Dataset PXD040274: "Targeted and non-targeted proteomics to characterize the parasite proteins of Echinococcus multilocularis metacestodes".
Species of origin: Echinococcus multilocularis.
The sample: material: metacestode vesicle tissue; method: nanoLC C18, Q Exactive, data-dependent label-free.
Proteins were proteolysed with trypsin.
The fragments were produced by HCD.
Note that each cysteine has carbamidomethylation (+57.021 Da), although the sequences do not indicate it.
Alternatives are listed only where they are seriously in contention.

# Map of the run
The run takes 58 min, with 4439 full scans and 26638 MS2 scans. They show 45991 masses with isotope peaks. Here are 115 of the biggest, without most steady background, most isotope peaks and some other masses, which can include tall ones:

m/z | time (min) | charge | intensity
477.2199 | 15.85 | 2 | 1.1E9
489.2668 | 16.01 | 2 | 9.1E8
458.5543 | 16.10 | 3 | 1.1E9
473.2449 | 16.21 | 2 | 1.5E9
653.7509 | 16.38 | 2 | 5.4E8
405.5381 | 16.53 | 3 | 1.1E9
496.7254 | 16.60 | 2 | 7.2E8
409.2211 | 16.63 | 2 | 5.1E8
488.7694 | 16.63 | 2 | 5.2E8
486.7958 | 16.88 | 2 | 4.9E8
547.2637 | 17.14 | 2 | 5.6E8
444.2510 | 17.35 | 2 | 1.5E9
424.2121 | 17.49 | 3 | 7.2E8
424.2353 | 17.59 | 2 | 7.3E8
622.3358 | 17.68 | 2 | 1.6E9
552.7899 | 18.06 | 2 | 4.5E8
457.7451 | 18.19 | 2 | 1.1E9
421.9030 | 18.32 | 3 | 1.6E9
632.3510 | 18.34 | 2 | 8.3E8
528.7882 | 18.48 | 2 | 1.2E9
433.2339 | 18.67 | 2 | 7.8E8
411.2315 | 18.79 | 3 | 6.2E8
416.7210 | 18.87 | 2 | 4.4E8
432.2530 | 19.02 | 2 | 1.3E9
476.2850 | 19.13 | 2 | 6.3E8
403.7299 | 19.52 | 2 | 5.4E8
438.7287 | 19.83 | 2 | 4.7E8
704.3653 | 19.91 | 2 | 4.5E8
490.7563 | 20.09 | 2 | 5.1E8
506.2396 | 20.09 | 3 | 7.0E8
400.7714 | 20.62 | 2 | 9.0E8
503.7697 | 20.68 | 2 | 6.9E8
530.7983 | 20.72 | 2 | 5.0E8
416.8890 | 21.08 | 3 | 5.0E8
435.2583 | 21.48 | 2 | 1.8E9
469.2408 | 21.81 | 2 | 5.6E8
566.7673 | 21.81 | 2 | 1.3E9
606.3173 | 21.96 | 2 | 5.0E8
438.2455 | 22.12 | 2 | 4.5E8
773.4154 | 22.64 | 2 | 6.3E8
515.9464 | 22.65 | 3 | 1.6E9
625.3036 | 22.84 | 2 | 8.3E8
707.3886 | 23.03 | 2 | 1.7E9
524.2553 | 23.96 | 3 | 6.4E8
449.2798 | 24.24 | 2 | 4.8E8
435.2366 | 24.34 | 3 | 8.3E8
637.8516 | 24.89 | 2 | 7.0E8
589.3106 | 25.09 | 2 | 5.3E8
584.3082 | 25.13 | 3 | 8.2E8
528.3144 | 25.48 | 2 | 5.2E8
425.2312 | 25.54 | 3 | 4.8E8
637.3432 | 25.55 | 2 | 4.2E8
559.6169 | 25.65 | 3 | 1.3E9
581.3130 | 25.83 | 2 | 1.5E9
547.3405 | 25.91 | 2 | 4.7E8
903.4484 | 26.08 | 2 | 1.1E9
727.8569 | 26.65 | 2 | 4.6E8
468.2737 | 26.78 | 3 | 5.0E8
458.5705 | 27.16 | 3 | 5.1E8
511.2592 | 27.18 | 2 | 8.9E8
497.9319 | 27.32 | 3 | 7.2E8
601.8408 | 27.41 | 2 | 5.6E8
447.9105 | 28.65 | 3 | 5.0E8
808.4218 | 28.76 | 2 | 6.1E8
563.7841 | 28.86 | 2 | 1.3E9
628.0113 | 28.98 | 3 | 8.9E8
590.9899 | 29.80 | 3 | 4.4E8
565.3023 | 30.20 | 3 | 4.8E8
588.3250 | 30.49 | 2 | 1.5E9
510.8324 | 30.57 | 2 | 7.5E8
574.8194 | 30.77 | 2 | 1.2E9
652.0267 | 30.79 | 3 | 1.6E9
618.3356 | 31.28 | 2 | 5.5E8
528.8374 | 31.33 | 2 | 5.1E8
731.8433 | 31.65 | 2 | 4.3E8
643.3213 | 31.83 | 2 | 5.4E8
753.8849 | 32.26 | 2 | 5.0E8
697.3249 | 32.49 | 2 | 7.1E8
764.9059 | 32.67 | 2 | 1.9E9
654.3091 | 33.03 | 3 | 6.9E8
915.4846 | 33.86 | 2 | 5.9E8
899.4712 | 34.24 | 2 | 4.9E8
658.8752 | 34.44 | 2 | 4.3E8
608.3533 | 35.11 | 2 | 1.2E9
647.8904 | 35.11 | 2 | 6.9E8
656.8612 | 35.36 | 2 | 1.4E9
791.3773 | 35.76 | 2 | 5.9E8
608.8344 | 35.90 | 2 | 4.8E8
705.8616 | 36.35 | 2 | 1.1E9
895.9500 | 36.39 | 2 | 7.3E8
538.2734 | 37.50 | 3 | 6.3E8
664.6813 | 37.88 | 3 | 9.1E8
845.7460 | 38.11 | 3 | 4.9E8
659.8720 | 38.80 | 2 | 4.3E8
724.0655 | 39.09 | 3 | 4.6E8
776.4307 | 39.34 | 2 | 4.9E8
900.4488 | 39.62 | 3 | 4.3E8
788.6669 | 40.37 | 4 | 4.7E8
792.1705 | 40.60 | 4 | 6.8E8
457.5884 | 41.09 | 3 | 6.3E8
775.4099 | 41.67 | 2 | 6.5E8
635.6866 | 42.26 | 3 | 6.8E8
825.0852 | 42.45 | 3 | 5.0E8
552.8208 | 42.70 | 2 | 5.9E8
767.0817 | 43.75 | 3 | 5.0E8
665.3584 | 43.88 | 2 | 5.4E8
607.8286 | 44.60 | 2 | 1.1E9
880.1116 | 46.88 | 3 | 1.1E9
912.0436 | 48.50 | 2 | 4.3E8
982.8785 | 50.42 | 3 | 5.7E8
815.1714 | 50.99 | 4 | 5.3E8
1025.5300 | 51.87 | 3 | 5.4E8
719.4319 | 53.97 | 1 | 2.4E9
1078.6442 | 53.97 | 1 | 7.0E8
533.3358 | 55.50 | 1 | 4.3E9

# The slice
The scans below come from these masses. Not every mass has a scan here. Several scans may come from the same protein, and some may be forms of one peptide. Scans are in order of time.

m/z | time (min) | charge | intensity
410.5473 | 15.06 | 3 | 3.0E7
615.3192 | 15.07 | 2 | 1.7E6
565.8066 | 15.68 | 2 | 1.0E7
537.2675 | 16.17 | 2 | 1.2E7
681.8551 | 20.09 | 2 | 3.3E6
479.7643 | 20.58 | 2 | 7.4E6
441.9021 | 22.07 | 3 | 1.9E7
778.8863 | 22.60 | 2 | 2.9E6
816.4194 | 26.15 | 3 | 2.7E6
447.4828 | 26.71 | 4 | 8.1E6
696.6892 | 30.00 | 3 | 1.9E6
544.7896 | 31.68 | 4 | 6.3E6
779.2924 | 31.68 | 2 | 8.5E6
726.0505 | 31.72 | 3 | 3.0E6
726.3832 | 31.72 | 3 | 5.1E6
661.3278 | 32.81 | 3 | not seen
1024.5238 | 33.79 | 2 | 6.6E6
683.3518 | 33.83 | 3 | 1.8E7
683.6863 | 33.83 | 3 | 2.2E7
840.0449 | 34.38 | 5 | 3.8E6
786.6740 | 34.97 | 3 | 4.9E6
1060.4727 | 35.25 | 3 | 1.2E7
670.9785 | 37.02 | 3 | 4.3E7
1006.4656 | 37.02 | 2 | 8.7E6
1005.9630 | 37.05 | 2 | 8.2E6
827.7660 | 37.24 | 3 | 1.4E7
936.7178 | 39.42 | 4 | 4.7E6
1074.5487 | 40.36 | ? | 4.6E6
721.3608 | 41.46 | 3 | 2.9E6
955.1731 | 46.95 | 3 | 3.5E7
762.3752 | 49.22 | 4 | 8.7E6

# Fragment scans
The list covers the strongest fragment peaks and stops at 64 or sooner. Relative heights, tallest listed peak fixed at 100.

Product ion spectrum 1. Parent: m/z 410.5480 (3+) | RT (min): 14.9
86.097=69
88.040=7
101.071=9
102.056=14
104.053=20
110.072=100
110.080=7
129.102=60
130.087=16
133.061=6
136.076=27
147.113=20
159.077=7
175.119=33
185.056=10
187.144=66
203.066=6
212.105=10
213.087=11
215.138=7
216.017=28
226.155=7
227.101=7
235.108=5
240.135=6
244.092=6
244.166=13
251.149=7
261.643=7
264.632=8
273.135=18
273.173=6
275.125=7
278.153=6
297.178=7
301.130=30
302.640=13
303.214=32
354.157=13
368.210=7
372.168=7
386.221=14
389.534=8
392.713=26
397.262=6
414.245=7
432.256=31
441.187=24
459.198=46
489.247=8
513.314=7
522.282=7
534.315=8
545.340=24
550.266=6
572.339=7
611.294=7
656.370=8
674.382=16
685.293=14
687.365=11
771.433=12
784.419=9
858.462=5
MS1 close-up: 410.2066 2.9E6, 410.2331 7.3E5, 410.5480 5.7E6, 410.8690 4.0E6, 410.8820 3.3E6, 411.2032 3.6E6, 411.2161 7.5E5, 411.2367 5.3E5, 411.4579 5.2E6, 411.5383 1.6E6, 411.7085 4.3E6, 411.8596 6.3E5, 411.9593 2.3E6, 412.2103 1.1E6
Peak labels: immonium L/I at 86.10; immonium E at 102.06; immonium H at 110.07; immonium Y at 136.08; int(AS) at 159.08; y1 at 175.12; int(PE) at 227.10; int(YA) at 235.11; a2 at 273.14; y4++ at 273.17; b2 at 301.13; y2 at 303.21; b3-H2O at 354.16; b3 at 372.17; y6++ at 386.22; y3-H2O at 414.25; y3 at 432.26; b4-H2O at 441.19; b4 at 459.20; y4 at 545.34; y5-H2O at 656.37; y5 at 674.38; b6 at 685.29; y6 at 771.43; y7 at 858.46
ID: HYASPEIEKR
Confidence: 99%

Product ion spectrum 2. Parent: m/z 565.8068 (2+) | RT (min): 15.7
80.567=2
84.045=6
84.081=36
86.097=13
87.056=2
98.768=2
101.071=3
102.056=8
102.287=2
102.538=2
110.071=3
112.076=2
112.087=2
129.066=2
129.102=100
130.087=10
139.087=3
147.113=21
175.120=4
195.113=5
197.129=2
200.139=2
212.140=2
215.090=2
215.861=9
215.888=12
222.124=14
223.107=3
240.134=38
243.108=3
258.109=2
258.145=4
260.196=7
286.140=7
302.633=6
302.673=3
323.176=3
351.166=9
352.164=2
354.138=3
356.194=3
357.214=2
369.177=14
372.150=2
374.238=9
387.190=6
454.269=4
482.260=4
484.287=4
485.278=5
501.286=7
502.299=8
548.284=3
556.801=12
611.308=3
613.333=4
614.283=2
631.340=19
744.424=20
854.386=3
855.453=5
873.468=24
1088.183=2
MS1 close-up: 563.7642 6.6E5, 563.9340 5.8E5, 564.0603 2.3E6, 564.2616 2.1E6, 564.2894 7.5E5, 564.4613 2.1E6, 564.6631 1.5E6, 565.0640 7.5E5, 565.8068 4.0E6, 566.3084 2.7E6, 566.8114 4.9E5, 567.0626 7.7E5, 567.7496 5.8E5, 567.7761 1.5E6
Peak labels: immonium E-H2O at 84.05; immonium K-NH3 at 84.08; immonium L/I at 86.10; immonium N at 87.06; immonium Q at 101.07; a1 at 102.06; y1-H2O at 129.10; y1-NH3 at 130.09; y1 at 147.11; b2-H2O at 240.13; int(QN) at 243.11; int(EQ) at 258.11; b2 at 258.15; y2 at 260.20; int(EQN-H2O) at 354.14; int(QNL) at 356.19; y3-NH3 at 357.21; b3-H2O at 369.18; int(EQN) at 372.15; y3 at 374.24; b3 at 387.19; b4-H2O at 482.26; y4-H2O at 484.29; y8++ at 501.29; y4 at 502.30; parent-H2O++ at 556.80; b5-H2O at 611.31; y5-H2O at 613.33; y5 at 631.34; y6 at 744.42; b7-NH3 at 854.39; y7-H2O at 855.45; y7 at 873.47
ID: EKELEQNLK
Confidence: 99%

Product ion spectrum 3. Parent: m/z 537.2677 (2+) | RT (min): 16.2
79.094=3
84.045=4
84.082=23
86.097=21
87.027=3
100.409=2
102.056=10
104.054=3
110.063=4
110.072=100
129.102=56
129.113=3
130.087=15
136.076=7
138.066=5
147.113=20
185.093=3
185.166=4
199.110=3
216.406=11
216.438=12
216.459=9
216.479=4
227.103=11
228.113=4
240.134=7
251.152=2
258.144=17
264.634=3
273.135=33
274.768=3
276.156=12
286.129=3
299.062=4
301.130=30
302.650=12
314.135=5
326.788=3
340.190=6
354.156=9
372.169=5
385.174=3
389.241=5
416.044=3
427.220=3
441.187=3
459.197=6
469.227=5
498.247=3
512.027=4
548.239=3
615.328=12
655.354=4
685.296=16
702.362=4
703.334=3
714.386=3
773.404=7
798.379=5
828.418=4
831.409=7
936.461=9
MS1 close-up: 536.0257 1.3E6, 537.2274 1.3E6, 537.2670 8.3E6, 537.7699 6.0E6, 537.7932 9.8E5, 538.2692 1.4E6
Against scan 1, the neutral mass is about 156.10 Da lighter. The peaks in common include that scan's b2, b3, b4 and b6. Moved by the same mass: scan 1's y2 to 147.11 (y1 here), y3 to 276.16 (y2 here), y4 to 389.24 (y3 here), y6 to 615.33 (y5 here), y7 to 702.36 (y6 here).
Peak labels: immonium E-H2O at 84.05; immonium K-NH3 at 84.08; immonium L/I at 86.10; immonium E at 102.06; immonium H at 110.07; y1-H2O at 129.10; y1-NH3 at 130.09; immonium Y at 136.08; y1 at 147.11; int(SP) at 185.09; int(PE-CO) at 199.11; int(PE) at 227.10; y2-H2O at 258.14; a2 at 273.14; y2 at 276.16; b2 at 301.13; int(SPE) at 314.14; int(PEI) at 340.19; b3-H2O at 354.16; b3 at 372.17; int(ASPE) at 385.17; y3 at 389.24; int(SPEI) at 427.22; b4-H2O at 441.19; b4 at 459.20; int(PEIE) at 469.23; y5 at 615.33; b6 at 685.30; y6 at 702.36; y7 at 773.40; b7 at 798.38; y8 at 936.46
ID: HYASPEIEK
Confidence: 99%

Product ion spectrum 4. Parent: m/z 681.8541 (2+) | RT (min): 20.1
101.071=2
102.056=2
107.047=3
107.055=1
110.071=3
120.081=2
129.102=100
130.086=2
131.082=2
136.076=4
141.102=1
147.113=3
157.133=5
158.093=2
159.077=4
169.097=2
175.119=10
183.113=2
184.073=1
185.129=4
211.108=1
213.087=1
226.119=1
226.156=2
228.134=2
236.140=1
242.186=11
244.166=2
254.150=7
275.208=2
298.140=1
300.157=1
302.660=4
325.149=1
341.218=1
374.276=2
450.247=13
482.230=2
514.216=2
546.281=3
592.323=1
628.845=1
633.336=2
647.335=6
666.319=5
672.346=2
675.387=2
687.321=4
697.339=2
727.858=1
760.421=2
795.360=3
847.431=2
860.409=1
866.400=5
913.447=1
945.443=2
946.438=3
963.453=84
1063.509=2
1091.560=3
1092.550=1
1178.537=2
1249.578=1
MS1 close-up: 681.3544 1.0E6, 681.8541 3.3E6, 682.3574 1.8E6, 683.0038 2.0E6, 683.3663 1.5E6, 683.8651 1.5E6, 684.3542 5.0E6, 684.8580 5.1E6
Peak labels: immonium Q at 101.07; immonium E at 102.06; immonium F at 120.08; a2 at 131.08; int(PA-CO) at 141.10; y1-NH3 at 158.09; b2 at 159.08; int(PA) at 169.10; y1 at 175.12; int(KP) at 226.16; int(LK) at 242.19; a3 at 244.17; b3-H2O at 254.15; int(PAE) at 298.14; y3 at 450.25; y8++ at 482.23; int(PAETD) at 514.22; y9++ at 546.28; y5 at 666.32; y6 at 795.36; y7 at 866.40; b9 at 913.45; y8-H2O at 945.44; y8-NH3 at 946.44; y8 at 963.45; y9 at 1091.56
ID: ASLKPAETDFQR
Confidence: 99%
Probable second peptide in the scan: IADSEGDWDVKK, 2+, precursor 681.83. Ions: y1 at 147.11; b2 at 185.13; y2 at 275.21; b3 at 300.16; y3 at 374.28; y5 at 675.39; y7 at 847.43; y9 at 1063.51; y10 at 1178.54; y11 at 1249.58

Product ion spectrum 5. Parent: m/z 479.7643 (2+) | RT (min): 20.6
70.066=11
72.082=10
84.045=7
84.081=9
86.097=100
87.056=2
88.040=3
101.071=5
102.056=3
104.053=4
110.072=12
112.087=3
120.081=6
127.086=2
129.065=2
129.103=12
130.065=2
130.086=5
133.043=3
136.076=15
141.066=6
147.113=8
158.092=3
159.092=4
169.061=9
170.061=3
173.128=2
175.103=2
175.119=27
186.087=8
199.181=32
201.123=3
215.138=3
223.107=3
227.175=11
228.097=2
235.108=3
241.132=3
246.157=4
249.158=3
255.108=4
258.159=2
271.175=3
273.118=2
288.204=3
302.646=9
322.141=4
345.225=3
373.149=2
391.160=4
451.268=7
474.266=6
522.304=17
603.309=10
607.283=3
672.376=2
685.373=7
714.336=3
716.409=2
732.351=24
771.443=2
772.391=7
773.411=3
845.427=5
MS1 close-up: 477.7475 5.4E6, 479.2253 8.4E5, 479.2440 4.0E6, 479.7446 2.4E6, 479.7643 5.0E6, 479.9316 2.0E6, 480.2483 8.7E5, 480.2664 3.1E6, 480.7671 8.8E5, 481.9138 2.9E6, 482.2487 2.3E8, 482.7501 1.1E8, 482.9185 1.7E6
Peak labels: immonium V at 72.08; immonium E-H2O at 84.05; immonium L/I at 86.10; immonium E at 102.06; immonium R-NH3 at 112.09; y1-NH3 at 158.09; y1 at 175.12; a2 at 199.18; b2 at 227.18; y2 at 246.16; y3 at 345.23; y4 at 474.27; y5 at 603.31; y6-H2O at 714.34; y6 at 732.35
ID: LLEEEVAR
Confidence: 99%

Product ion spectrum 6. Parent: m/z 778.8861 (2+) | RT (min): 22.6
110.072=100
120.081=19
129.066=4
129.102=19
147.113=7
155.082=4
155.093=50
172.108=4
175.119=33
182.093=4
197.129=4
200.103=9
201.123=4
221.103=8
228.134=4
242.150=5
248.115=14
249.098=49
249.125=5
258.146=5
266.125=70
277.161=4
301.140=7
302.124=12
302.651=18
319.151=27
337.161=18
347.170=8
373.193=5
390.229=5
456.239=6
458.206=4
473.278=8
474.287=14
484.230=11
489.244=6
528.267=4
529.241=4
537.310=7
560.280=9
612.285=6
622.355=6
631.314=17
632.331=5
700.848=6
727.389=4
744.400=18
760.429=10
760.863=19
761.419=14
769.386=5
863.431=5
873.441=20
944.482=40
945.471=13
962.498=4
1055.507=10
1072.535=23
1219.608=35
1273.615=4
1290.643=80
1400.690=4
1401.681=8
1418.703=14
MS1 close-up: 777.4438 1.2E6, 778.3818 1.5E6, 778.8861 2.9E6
Peak labels: immonium H at 110.07; immonium F at 120.08; int(QA-CO) at 172.11; y1 at 175.12; int(QA) at 200.10; b2-H2O at 248.12; b2-NH3 at 249.10; b2 at 266.13; b3-H2O at 319.15; b3 at 337.16; int(QAF) at 347.17; b4 at 484.23; y4 at 489.24; y5 at 560.28; b5 at 612.29; y6 at 631.31; y13-H2O++ at 700.85; y7 at 744.40; parent-H2O++ at 769.39; y8 at 873.44; y9 at 944.48; y10-NH3 at 1055.51; y10 at 1072.54; y11 at 1219.61; y12-NH3 at 1273.62; y12 at 1290.64; y13-H2O at 1400.69; y13-NH3 at 1401.68; y13 at 1418.70
ID: HQAFQAELAANAER as its M+1 isotope
Confidence: 99%

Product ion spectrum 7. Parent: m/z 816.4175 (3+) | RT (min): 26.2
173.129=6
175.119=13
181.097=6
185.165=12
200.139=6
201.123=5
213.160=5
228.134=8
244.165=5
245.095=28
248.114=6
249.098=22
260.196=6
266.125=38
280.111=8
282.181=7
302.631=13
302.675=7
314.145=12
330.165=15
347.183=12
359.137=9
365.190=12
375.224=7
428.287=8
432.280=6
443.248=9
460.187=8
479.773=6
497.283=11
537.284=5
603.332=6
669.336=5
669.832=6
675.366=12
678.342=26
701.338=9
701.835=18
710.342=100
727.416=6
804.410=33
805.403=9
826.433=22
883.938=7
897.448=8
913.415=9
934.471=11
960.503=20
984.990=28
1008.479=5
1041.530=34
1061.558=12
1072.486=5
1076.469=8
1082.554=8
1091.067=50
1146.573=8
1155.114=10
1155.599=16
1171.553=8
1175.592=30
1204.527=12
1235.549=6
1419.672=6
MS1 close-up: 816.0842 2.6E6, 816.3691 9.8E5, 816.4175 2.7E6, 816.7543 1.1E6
Peak labels: y1 at 175.12; b2-H2O at 248.11; b2-NH3 at 249.10; b2 at 266.13; int(TDI) at 330.17; b3-H2O at 347.18; b3 at 365.19; int(ISEL) at 443.25; y8++ at 479.77; y9++ at 537.28; b12-H2O++ at 678.34; y14++ at 826.43; y15++ at 883.94; y16++ at 934.47; y17++ at 984.99; y18++ at 1041.53; y19-NH3++ at 1082.55; y19++ at 1091.07; y20-NH3++ at 1146.57; y20++ at 1155.11
ID: HQVLTTDIQAHEDRISELNAR as its M+1 isotope
Confidence: 99%

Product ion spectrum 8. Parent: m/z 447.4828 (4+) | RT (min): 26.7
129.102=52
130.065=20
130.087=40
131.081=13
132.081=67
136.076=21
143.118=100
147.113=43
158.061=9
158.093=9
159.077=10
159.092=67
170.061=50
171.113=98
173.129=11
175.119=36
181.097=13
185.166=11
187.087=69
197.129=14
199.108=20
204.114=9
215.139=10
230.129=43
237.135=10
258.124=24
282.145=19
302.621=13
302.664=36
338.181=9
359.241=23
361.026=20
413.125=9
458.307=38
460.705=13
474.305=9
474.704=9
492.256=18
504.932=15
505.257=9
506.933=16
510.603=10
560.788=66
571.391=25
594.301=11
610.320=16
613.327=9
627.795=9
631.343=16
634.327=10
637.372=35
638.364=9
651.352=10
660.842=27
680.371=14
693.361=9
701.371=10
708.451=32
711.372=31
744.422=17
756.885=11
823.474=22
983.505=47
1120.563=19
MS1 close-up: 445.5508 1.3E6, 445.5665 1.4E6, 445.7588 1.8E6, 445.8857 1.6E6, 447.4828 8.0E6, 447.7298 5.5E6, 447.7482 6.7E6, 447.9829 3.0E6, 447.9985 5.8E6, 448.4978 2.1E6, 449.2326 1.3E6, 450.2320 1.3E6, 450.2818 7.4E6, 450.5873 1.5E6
Relative to scan 2, this peptide measures about 656.30 Da heavier. Recurring here: scan 2's y1, y5 and y6.
Peak labels: y1-H2O at 129.10; y1-NH3 at 130.09; y1 at 147.11; immonium W at 159.09; a2 at 230.13; b2 at 258.12; y12+++ at 510.60; y5-H2O at 613.33; y5 at 631.34; y11++ at 701.37; y6 at 744.42; y12-NH3++ at 756.89
ID: AWQDREKELEQNLK
Confidence: 90%
Probable second peptide in the scan: VAVPTTVHCDHLVLAR, 4+, precursor 447.75. Ions: b2 at 171.11; y1 at 175.12; y3 at 359.24; y4 at 458.31; y5 at 571.39; y6 at 708.45; y7 at 823.47; y8 at 983.51; y9 at 1120.56

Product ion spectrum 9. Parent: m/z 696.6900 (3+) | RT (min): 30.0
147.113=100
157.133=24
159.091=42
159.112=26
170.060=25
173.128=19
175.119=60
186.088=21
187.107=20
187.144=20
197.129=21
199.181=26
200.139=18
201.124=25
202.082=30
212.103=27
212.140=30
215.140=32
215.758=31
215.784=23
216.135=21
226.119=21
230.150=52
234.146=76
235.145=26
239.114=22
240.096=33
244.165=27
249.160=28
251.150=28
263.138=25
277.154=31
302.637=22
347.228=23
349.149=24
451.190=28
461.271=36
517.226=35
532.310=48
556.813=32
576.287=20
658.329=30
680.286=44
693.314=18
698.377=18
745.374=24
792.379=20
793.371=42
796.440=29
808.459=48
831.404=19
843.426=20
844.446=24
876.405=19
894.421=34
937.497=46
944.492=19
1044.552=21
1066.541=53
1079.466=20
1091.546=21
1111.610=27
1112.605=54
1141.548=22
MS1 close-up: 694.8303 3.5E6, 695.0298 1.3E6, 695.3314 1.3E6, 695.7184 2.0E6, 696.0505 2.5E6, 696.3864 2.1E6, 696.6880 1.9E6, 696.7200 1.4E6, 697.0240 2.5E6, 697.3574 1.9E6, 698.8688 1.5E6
Peak labels: y1 at 147.11; y2-H2O at 216.14; y2 at 234.15; y3 at 347.23; int(YAN) at 349.15; y4 at 461.27; b5 at 517.23; y5 at 532.31; b10++ at 576.29; b6 at 680.29; b7 at 793.37; y7 at 808.46; b8-H2O at 876.41; b8 at 894.42; y8 at 937.50; y9 at 1066.54
ID: DGTKDYITKEELYANLSK
Confidence: 99%

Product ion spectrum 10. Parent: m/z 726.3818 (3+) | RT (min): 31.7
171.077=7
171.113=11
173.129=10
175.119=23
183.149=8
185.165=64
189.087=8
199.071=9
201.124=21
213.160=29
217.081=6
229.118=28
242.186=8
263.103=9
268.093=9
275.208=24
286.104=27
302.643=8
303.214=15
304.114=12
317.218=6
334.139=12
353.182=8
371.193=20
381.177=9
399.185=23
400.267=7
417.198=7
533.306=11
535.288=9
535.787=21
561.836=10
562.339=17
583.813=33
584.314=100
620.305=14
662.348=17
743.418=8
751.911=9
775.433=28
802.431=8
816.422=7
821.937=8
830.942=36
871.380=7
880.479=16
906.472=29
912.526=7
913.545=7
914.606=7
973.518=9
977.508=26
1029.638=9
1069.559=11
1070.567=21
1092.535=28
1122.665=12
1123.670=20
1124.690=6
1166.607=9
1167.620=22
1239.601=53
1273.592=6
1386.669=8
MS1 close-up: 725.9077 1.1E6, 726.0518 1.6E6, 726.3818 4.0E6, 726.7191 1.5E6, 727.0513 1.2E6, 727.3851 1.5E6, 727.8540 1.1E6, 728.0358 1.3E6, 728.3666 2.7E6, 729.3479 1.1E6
Peak labels: a2 at 189.09; b2-H2O at 199.07; b2 at 217.08; y2 at 275.21; b3-H2O at 286.10; b3 at 304.11; b4-H2O at 399.19; b4 at 417.20; y14++ at 751.91; y15++ at 802.43; y16-H2O++ at 821.94; y16++ at 830.94; y17++ at 880.48; y8 at 914.61; y9 at 1029.64
ID: ESSLVGTSGDDVDKVDALIKK as its M+1 isotope
Confidence: 90%

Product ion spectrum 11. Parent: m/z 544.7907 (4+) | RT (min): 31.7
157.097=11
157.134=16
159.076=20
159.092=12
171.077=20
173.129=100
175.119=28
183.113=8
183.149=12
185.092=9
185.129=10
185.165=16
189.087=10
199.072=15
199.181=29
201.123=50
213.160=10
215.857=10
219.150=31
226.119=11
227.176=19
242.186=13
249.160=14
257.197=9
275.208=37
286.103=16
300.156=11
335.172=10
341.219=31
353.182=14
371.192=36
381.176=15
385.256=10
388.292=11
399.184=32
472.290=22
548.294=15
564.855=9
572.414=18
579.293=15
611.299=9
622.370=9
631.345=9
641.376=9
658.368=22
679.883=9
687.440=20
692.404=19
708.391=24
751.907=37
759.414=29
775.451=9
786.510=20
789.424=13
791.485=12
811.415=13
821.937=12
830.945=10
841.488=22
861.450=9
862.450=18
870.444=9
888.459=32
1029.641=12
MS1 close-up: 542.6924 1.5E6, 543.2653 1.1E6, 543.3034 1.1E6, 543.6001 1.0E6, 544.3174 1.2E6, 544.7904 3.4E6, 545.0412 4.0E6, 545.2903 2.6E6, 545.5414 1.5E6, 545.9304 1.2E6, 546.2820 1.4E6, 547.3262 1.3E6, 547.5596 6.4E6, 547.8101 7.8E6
Peak labels: a2 at 189.09; b2-H2O at 199.07; y2-H2O at 257.20; y2 at 275.21; b3-H2O at 286.10; int(DAL) at 300.16; y3 at 388.29; b4-H2O at 399.18; y10++ at 564.86; y5 at 572.41; y11++ at 622.37; y12++ at 679.88; y6 at 687.44; y13++ at 708.39; y14++ at 751.91; y7 at 786.51; y16-H2O++ at 821.94; y16++ at 830.95; y9 at 1029.64
ID: ESSLVGTSGDDVDKVDALIKK
Confidence: 99%
Probable second peptide in the scan: SLETWSPLR, 2+, precursor 544.79. Ions: y1 at 175.12; b2 at 201.12; y3 at 385.26; y4 at 472.29; y5 at 658.37; y6 at 759.41; y7 at 888.46

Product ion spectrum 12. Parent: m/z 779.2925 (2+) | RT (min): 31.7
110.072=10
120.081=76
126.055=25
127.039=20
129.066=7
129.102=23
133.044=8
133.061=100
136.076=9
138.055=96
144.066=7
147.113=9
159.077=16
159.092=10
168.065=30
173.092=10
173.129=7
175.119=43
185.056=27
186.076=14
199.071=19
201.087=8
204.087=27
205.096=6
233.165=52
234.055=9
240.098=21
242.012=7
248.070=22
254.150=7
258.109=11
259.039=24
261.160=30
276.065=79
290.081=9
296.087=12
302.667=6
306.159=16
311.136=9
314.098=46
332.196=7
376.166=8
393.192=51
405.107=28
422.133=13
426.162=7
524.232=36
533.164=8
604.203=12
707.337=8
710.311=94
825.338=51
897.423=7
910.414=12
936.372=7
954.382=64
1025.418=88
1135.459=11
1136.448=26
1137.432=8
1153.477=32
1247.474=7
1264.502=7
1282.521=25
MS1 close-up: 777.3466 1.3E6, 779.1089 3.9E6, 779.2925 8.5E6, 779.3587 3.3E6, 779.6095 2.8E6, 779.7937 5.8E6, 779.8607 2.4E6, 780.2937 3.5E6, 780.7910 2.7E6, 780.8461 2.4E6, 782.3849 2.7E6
Peak labels: immonium C(cam) at 133.04; immonium W at 159.09; int(AE-CO) at 173.09; y1 at 175.12; int(AE) at 201.09; int(EQ-H2O) at 240.10; a2 at 248.07; int(EQ) at 258.11; b2 at 276.07; int(CE) at 290.08; y2 at 306.16; y3-NH3 at 376.17; y3 at 393.19; b3 at 405.11; y4 at 524.23; b4 at 533.16; b5 at 604.20; y5 at 710.31; y6 at 825.34; y7-H2O at 936.37; y7 at 954.38; y8 at 1025.42; y9-H2O at 1135.46; y9-NH3 at 1136.45; y9 at 1153.48; y10-H2O at 1264.50; y10 at 1282.52
ID: DCEQAEDWMSMR
Confidence: 99%

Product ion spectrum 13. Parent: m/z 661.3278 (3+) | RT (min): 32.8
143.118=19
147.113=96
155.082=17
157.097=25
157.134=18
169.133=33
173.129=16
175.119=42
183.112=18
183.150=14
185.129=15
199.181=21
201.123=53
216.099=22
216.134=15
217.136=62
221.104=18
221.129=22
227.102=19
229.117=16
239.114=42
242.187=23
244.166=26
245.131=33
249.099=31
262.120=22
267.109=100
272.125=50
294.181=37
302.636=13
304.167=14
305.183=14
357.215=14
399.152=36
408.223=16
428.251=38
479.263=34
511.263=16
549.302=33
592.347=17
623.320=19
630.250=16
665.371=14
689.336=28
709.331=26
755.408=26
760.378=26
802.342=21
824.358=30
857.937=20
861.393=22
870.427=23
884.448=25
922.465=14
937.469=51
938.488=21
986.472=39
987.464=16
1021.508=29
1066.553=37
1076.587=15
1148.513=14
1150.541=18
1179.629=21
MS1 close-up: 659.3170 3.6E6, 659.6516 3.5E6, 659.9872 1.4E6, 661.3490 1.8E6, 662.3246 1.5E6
Peak labels: y1 at 147.11; a2 at 239.11; y2-H2O at 242.19; b2-H2O at 249.10; b2 at 267.11; y4-H2O at 428.25; b5 at 630.25; b7 at 802.34; y15++ at 857.94; b15++ at 861.39; y16++ at 922.47; y9 at 1066.55; y10 at 1179.63
ID: HETFDTALESFRTEGIK as its M+1 isotope
Confidence: 85%

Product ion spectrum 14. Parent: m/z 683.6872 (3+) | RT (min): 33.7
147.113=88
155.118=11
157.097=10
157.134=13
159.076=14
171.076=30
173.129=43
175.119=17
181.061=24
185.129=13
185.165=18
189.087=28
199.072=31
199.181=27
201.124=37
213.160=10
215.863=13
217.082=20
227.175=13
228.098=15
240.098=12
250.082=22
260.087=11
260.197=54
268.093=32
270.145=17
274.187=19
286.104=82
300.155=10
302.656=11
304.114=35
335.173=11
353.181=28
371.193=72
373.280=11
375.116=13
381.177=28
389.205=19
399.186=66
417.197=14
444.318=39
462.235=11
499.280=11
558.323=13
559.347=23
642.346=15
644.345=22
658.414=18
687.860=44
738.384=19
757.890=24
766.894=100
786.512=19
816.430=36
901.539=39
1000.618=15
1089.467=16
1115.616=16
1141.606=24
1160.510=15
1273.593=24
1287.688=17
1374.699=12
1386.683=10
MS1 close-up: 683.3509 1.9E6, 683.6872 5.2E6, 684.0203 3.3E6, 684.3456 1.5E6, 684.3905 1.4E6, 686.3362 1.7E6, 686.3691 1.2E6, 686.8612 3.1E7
Peak labels: y1 at 147.11; int(VG) at 157.10; int(AL-CO) at 157.13; int(GT) at 159.08; int(SL-CO) at 173.13; int(AL) at 185.13; int(LV-CO) at 185.17; a2 at 189.09; b2-H2O at 199.07; int(LI-CO) at 199.18; int(SL) at 201.12; int(LV) at 213.16; b2 at 217.08; int(LI) at 227.18; int(SGD) at 260.09; y2 at 260.20; b3-H2O at 286.10; int(DAL) at 300.16; b3 at 304.11; y3 at 373.28; int(SGDD) at 375.12; a4 at 389.21; b4-H2O at 399.19; b4 at 417.20; y4 at 444.32; y10++ at 558.32; y5 at 559.35; y12++ at 644.35; y6 at 658.41; y13++ at 687.86; y14++ at 738.38; y15-H2O++ at 757.89; y15++ at 766.89; y7 at 786.51; y16++ at 816.43; y8 at 901.54; y9 at 1000.62; y12 at 1287.69; y13 at 1374.70
ID: ESSLVGTSGDDVDKVDALIK as its M+1 isotope
Confidence: 99%

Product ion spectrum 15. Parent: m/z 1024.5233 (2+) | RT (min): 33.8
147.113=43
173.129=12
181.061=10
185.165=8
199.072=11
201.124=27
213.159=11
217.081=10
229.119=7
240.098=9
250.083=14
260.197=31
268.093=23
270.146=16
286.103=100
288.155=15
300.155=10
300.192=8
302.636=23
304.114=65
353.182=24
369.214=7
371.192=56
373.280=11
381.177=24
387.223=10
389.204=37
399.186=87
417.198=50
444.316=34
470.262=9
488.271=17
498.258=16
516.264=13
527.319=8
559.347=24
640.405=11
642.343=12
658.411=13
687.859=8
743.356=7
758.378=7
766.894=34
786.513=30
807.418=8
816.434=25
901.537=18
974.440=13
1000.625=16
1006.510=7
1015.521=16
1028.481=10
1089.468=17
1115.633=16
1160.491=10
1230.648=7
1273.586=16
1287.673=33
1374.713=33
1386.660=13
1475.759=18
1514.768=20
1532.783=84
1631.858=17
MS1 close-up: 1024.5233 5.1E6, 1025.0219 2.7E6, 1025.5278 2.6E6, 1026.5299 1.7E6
Against scan 11, this peptide measures about 128.10 Da lighter. Moved by the same mass: that scan's y3 to 260.20 (y2 here), y5 to 444.32 (y4 here), y6 to 559.35 (y5 here), y7 to 658.41 (y6 here), y9 to 901.54 (y8 here).
Peak labels: y1 at 147.11; int(SL-CO) at 173.13; int(LV-CO) at 185.17; b2-H2O at 199.07; int(SL) at 201.12; int(LV) at 213.16; b2 at 217.08; y2 at 260.20; int(SSL-H2O) at 270.15; b3-H2O at 286.10; int(SSL) at 288.16; int(DAL) at 300.16; int(SLV) at 300.19; b3 at 304.11; y3 at 373.28; int(SSLV) at 387.22; a4 at 389.20; b4-H2O at 399.19; b4 at 417.20; y4 at 444.32; a5 at 488.27; b5-H2O at 498.26; b5 at 516.26; y5 at 559.35; y6-H2O at 640.41; y6 at 658.41; y13++ at 687.86; b8-H2O at 743.36; y15-NH3++ at 758.38; y15++ at 766.89; y7 at 786.51; y16-H2O++ at 807.42; y16++ at 816.43; y8 at 901.54; parent-H2O++ at 1015.52; y10 at 1115.63; y11 at 1230.65; y12 at 1287.67; y13 at 1374.71; y14 at 1475.76; y15-H2O at 1514.77; y15 at 1532.78; y16 at 1631.86
ID: ESSLVGTSGDDVDKVDALIK
Confidence: 99%

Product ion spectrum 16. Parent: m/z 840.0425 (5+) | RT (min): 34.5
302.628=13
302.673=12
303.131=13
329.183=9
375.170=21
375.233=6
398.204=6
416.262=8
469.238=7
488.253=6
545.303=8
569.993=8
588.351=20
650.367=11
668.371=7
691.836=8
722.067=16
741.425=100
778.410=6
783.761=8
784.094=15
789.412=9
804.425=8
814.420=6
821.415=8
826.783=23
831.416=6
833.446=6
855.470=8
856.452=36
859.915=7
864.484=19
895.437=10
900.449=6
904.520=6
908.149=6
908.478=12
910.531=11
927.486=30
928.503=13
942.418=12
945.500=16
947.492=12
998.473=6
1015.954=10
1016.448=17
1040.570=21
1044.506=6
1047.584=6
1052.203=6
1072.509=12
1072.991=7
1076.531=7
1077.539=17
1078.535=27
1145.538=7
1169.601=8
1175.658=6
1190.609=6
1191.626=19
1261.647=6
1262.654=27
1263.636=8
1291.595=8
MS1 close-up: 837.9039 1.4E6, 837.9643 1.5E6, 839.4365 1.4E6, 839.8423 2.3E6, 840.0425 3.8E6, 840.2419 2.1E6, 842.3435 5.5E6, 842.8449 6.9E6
Peak labels: int(SNT) at 303.13; int(QVT) at 329.18; y3 at 416.26; y4 at 545.30; b15+++ at 569.99; b10++ at 588.35; b19+++ at 722.07; y6 at 741.43; b21+++ at 783.76; b21+++ isotope at 784.09; b22+++ at 826.78; y7 at 856.45; b23+++ at 864.48; b24+++ at 908.15; b24+++ isotope at 908.48; b8 at 910.53; y8 at 927.49; y9 at 1040.57; b9 at 1047.58; y10 at 1169.60
ID: RLEVEIVAHKPAVHQVTQQGQELMSNTELADPVEIQR as its M+3 isotope
Confidence: 70%
Other contenders: RLEVEIVAHKPAVHQVTQQGQELMSN(deam)TELADPVEIQR as its M+2 isotope, 5%; RLEVEIVAHKPAVHQ(deam)VTQQGQELMSNTELADPVEIQR as its M+2 isotope, 5%
The extra dalton could be deamidation or an isotope peak.

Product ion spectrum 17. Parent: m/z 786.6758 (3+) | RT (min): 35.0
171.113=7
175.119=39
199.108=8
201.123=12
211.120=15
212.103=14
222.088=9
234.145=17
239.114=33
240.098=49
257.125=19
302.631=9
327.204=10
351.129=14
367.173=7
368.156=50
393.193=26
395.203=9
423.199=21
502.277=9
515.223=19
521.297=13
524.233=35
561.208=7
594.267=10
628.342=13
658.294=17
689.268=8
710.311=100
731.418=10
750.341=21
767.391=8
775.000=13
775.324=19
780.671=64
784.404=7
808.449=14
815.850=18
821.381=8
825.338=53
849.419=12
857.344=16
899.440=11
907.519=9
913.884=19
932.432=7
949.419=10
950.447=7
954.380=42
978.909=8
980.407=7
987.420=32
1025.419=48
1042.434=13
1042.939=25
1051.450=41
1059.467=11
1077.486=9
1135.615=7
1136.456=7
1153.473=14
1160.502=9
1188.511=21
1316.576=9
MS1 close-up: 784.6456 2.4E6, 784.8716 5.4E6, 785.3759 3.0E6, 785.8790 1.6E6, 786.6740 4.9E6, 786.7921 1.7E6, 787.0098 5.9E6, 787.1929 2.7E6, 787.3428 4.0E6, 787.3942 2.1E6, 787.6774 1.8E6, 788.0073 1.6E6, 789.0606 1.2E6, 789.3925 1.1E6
Compared with scan 12, this peptide measures about 800.44 Da heavier. Shared peaks include that scan's y1, y3, y4, y5, y6, y7, y8 and y9.
Peak labels: y1 at 175.12; b2-H2O at 239.11; b2-NH3 at 240.10; b2 at 257.13; b3-H2O at 367.17; b3-NH3 at 368.16; y3 at 393.19; b4-NH3 at 515.22; y4 at 524.23; int(RDCE) at 561.21; b9-H2O++ at 594.27; b10-H2O++ at 658.29; y5 at 710.31; parent-H2O+++ at 780.67; b6-NH3 at 784.40; b13-H2O++ at 815.85; y6 at 825.34; y13++ at 857.34; b7-NH3 at 899.44; y14++ at 913.88; y7 at 954.38; y15-NH3++ at 978.91; y15++ at 987.42; y8 at 1025.42; y16-H2O++ at 1042.43; y16-NH3++ at 1042.94; y16++ at 1051.45; b8-NH3 at 1059.47; y9-NH3 at 1136.46; y9 at 1153.47; b9-NH3 at 1188.51; b10-NH3 at 1316.58
ID: QQQFLRDCEQAEDWMSMR
Confidence: 99%

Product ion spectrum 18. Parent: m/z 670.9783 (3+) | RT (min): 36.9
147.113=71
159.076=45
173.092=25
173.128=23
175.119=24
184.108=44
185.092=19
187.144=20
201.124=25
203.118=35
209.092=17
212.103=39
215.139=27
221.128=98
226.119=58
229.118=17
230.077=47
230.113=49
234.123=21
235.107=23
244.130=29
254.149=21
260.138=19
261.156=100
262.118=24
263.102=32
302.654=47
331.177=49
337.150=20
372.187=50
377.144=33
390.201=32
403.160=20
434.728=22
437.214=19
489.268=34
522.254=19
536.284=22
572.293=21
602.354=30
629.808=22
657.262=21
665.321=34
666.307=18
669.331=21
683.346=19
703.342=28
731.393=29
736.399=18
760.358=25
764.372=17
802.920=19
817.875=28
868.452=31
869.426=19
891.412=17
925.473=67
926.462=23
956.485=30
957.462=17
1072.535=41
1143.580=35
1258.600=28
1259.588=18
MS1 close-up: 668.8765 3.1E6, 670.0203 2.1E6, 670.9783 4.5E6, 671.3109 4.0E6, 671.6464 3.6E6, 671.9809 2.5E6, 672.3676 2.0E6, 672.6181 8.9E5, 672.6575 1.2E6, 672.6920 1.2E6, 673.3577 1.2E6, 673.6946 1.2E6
Peak labels: y1 at 147.11; int(GT) at 159.08; int(VE-CO) at 201.12; b3-H2O at 212.10; int(VE) at 229.12; int(DN) at 230.08; b3 at 230.11; int(NF-CO) at 234.12; int(FD-CO) at 235.11; y2-NH3 at 244.13; y2 at 261.16; int(NF) at 262.12; int(FD) at 263.10; y3-H2O at 372.19; int(FDN) at 377.14; y3 at 390.20; y7++ at 434.73; int(GHEL) at 437.21; y4 at 489.27; y10++ at 572.29; y5 at 602.35; y11++ at 629.81; y12++ at 703.34; y6 at 731.39; y13++ at 760.36; y14++ at 817.88; y7 at 868.45; y15++ at 891.41; y8 at 925.47; y9 at 1072.54; y10 at 1143.58; y11 at 1258.60
ID: AGTFDNFDAFGHELVENK
Confidence: 99%

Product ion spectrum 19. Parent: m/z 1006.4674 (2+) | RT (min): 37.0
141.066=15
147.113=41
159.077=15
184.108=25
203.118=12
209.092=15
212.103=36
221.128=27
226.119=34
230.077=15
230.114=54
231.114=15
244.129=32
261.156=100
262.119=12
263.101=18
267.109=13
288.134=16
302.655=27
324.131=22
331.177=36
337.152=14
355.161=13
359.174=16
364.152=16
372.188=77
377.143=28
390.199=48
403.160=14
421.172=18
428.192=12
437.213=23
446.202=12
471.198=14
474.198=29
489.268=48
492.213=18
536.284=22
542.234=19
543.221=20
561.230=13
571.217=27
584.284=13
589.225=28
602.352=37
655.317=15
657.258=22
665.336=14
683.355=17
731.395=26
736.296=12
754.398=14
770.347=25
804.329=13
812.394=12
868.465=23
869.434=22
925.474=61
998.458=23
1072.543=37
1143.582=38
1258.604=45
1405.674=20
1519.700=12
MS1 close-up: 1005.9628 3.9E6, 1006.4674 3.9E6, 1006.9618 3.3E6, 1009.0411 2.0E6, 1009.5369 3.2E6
Peak labels: int(GT-H2O) at 141.07; y1 at 147.11; int(GT) at 159.08; b3-H2O at 212.10; int(DN) at 230.08; b3 at 230.11; y2-NH3 at 244.13; y2 at 261.16; int(NF) at 262.12; int(FD) at 263.10; int(HE) at 267.11; int(GHE) at 324.13; b4-H2O at 359.17; int(TFD) at 364.15; y3-H2O at 372.19; int(FDN) at 377.14; y3 at 390.20; int(GTFD) at 421.17; int(GHEL) at 437.21; int(FGHE) at 471.20; b5-H2O at 474.20; y4 at 489.27; b5 at 492.21; b6-NH3 at 589.23; y5 at 602.35; y6 at 731.40; b7-NH3 at 736.30; y8 at 925.47; y9 at 1072.54; y10 at 1143.58; y11 at 1258.60; y12 at 1405.67
ID: AGTFDNFDAFGHELVENK as its M+1 isotope
Confidence: 99%

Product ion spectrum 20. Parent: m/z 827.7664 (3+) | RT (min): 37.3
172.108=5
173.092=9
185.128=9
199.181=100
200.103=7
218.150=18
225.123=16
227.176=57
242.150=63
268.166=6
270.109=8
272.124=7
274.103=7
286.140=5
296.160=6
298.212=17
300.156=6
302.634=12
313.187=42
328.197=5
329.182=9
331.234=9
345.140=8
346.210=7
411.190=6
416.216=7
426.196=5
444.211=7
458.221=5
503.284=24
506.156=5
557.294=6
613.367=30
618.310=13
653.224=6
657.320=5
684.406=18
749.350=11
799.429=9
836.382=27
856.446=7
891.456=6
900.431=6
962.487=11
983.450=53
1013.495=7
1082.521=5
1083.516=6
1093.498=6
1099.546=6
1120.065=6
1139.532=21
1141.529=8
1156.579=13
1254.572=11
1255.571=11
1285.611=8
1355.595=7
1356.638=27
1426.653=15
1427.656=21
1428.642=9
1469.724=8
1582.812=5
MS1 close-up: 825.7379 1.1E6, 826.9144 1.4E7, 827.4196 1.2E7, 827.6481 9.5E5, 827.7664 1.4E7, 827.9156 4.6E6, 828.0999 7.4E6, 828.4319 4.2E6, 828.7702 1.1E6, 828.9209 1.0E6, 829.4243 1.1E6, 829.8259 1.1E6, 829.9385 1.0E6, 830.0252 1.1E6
Peak labels: int(AGA) at 200.10; y2 at 218.15; b2-NH3 at 225.12; b2 at 242.15; int(PGI) at 268.17; int(DAS) at 274.10; b3-NH3 at 296.16; int(ALL) at 298.21; int(ALD) at 300.16; b3 at 313.19; y3-H2O at 328.20; y3-NH3 at 329.18; int(DASA) at 345.14; y3 at 346.21; y6 at 613.37; y7 at 684.41; y8 at 799.43; y18++ at 891.46; y9 at 962.49; y10-NH3 at 1082.52; y10-NH3 isotope at 1083.52; y10 at 1099.55; y23++ at 1120.07; y11-NH3 at 1139.53; y11 at 1156.58; y12 at 1285.61; y13 at 1356.64; y14 at 1469.72; y15 at 1582.81
ID: IQALDASAGALLAEGHYDAPGIQAK as its M+1 isotope
Confidence: 99%

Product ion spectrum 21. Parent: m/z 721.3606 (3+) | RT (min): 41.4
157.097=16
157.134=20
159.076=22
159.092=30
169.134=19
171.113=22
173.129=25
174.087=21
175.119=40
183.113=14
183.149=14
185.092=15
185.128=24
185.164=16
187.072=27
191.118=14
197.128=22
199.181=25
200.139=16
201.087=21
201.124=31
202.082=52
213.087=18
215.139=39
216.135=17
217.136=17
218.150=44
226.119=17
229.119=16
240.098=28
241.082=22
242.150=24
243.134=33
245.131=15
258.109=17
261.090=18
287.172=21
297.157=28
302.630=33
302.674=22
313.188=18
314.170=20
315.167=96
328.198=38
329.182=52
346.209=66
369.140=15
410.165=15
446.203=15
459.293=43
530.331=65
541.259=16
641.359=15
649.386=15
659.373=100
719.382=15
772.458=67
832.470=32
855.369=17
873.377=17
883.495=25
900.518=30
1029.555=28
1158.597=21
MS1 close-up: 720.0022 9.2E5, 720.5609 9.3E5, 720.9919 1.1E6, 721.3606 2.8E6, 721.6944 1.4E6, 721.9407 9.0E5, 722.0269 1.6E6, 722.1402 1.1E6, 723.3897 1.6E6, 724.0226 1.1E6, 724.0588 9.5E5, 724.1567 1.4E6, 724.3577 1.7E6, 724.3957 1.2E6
Peak labels: int(AI-CO) at 157.13; int(GT) at 159.08; a2 at 174.09; int(AI) at 185.13; int(EG) at 187.07; int(TL-H2O) at 197.13; y2-H2O at 200.14; int(EA) at 201.09; y2-NH3 at 201.12; b2 at 202.08; int(TL) at 215.14; int(LM-CO) at 217.14; y2 at 218.15; int(EQ-H2O) at 240.10; int(QL) at 242.15; int(LE) at 243.13; int(LM) at 245.13; int(EQ) at 258.11; int(ME) at 261.09; a3 at 287.17; b3-H2O at 297.16; int(AIQ) at 313.19; int(LEA) at 314.17; b3 at 315.17; y3-H2O at 328.20; y3-NH3 at 329.18; y3 at 346.21; b4 at 446.20; y4 at 459.29; y5 at 530.33; y6-H2O at 641.36; y6 at 659.37; y7 at 772.46; b9-H2O at 873.38; y8-NH3 at 883.50; y8 at 900.52; y9 at 1029.56; y10 at 1158.60
ID: NSLMEGTGTLEEQLEAIQAK
Confidence: 99%

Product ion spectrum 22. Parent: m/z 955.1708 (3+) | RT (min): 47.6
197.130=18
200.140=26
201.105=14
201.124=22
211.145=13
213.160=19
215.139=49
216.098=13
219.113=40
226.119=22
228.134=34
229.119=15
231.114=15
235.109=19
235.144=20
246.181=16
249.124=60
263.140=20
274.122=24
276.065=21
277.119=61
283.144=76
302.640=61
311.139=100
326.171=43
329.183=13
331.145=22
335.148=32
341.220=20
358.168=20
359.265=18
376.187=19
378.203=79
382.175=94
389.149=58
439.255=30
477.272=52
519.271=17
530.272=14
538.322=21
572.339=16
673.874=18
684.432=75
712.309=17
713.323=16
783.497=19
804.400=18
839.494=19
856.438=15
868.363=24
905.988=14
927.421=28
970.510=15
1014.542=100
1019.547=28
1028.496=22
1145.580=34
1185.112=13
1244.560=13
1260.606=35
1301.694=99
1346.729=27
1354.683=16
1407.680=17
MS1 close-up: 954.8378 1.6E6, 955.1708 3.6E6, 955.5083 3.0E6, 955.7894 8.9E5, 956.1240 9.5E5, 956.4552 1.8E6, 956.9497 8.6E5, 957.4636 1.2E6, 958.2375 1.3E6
Peak labels: no assignments
ID: not identified

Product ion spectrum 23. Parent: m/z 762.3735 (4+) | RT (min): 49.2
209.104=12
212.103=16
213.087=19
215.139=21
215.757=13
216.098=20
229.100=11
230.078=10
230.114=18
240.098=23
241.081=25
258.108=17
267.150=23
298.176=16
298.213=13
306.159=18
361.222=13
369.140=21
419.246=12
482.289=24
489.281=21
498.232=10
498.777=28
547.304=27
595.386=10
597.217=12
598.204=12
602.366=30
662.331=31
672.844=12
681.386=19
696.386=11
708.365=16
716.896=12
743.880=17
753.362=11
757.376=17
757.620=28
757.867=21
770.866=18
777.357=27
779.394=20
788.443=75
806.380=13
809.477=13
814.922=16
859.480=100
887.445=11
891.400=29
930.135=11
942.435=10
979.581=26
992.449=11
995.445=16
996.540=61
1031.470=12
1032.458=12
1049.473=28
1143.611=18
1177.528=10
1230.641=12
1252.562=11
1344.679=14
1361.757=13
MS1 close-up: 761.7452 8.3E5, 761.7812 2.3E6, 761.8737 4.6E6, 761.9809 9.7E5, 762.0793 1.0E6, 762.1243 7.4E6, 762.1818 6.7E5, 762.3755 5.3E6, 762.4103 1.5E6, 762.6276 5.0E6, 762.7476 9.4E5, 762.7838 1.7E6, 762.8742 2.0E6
Peak labels: int(HA) at 209.10; int(QS) at 216.10; int(ND) at 230.08; a2 at 230.11; b2-H2O at 240.10; b2-NH3 at 241.08; b2 at 258.11; y3 at 361.22; b3-NH3 at 369.14; y4 at 489.28; b8-NH3++ at 498.23; y8++ at 498.78; b5-H2O at 597.22; b5-NH3 at 598.20; y5 at 602.37; y11++ at 672.84; y12++ at 708.37; y13++ at 743.88; parent-H2O++++ at 757.38; parent-NH3++++ at 757.62; parent-NH3++++ isotope at 757.87; b13-H2O++ at 770.87; y14++ at 779.39; y6 at 788.44; b14-H2O++ at 806.38; y15++ at 814.92; y7 at 859.48; b17-H2O++ at 942.44; b8-NH3 at 995.45; y8 at 996.54; y9 at 1143.61; y10 at 1230.64; b10-NH3 at 1252.56; y11 at 1344.68
ID: QEQNDQLRQEFAAAANSFHAWLQSVR as its M+2 isotope
Confidence: 85%
Other contenders: QEQN(deam)DQLRQEFAAAANSFHAWLQSVR as its M+1 isotope, 5%
The extra dalton could be deamidation or an isotope peak.

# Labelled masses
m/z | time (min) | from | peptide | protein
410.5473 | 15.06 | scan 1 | HYASPEIEKR | Spectrin alpha actinin (A0A087VZH0)
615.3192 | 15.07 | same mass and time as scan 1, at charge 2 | HYASPEIEKR | Spectrin alpha actinin (A0A087VZH0)
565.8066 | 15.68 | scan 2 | EKELEQNLK | Spectrin alpha actinin (A0A087VZH0)
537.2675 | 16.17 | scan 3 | HYASPEIEK | Spectrin alpha actinin (A0A087VZH0)
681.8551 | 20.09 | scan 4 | ASLKPAETDFQR | Spectrin alpha actinin (A0A087VZH0)
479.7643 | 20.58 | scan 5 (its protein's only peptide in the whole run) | LLEEEVAR | Expressed conserved protein (A0A068XX38) (rests on one peptide)
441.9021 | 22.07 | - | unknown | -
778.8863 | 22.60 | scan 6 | HQAFQAELAANAER as its M+1 isotope | Spectrin alpha actinin (A0A087VZH0)
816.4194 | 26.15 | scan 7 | HQVLTTDIQAHEDRISELNAR as its M+1 isotope | Spectrin alpha actinin (A0A087VZH0)
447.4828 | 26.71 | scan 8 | AWQDREKELEQNLK | Spectrin alpha actinin (A0A087VZH0)
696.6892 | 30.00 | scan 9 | DGTKDYITKEELYANLSK | Spectrin alpha actinin (A0A087VZH0)
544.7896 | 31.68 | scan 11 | ESSLVGTSGDDVDKVDALIKK | Spectrin alpha actinin (A0A087VZH0)
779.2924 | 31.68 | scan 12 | DCEQAEDWMSMR | Spectrin alpha actinin (A0A087VZH0)
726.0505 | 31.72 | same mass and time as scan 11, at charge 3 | ESSLVGTSGDDVDKVDALIKK | Spectrin alpha actinin (A0A087VZH0)
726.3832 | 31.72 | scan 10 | ESSLVGTSGDDVDKVDALIKK as its M+1 isotope | Spectrin alpha actinin (A0A087VZH0)
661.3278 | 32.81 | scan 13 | HETFDTALESFRTEGIK as its M+1 isotope | Spectrin alpha actinin (A0A087VZH0)
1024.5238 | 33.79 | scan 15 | ESSLVGTSGDDVDKVDALIK | Spectrin alpha actinin (A0A087VZH0)
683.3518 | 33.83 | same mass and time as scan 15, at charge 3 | ESSLVGTSGDDVDKVDALIK | Spectrin alpha actinin (A0A087VZH0)
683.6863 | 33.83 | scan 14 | ESSLVGTSGDDVDKVDALIK as its M+1 isotope | Spectrin alpha actinin (A0A087VZH0)
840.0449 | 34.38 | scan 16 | RLEVEIVAHKPAVHQVTQQGQELMSNTELADPVEIQR as its M+3 isotope (uncertain) | Spectrin alpha actinin (A0A087VZH0), if the peptide is right
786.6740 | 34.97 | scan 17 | QQQFLRDCEQAEDWMSMR | Spectrin alpha actinin (A0A087VZH0)
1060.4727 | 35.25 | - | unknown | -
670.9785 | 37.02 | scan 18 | AGTFDNFDAFGHELVENK | Spectrin alpha actinin (A0A087VZH0)
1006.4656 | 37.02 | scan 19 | AGTFDNFDAFGHELVENK as its M+1 isotope | Spectrin alpha actinin (A0A087VZH0)
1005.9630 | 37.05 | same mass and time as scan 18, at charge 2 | AGTFDNFDAFGHELVENK | Spectrin alpha actinin (A0A087VZH0)
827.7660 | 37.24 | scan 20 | IQALDASAGALLAEGHYDAPGIQAK as its M+1 isotope | Spectrin alpha actinin (A0A087VZH0)
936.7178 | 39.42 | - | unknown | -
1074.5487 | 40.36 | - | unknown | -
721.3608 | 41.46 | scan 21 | NSLMEGTGTLEEQLEAIQAK | Spectrin alpha actinin (A0A087VZH0)
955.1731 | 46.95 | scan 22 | unknown | -
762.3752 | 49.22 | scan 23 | QEQNDQLRQEFAAAANSFHAWLQSVR as its M+2 isotope | Spectrin alpha actinin (A0A087VZH0)

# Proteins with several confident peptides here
- Scans 1, 2, 3, 4, 6, 7, 8, 9, 10, 11, 12, 13, 14, 15, 17, 18, 19, 20, 21 and 23: 17 peptides of Spectrin alpha actinin (EmuJ_000151600, A0A087VZH0). These scans cover residues 1354-1381, 1395-1447, 1462-1486, 1554-1567, 1662-1682, 1981-1997, 2101-2112, 2163-2208 and 2376-2393 of its 2430 residues. Scan 16 may belong here too.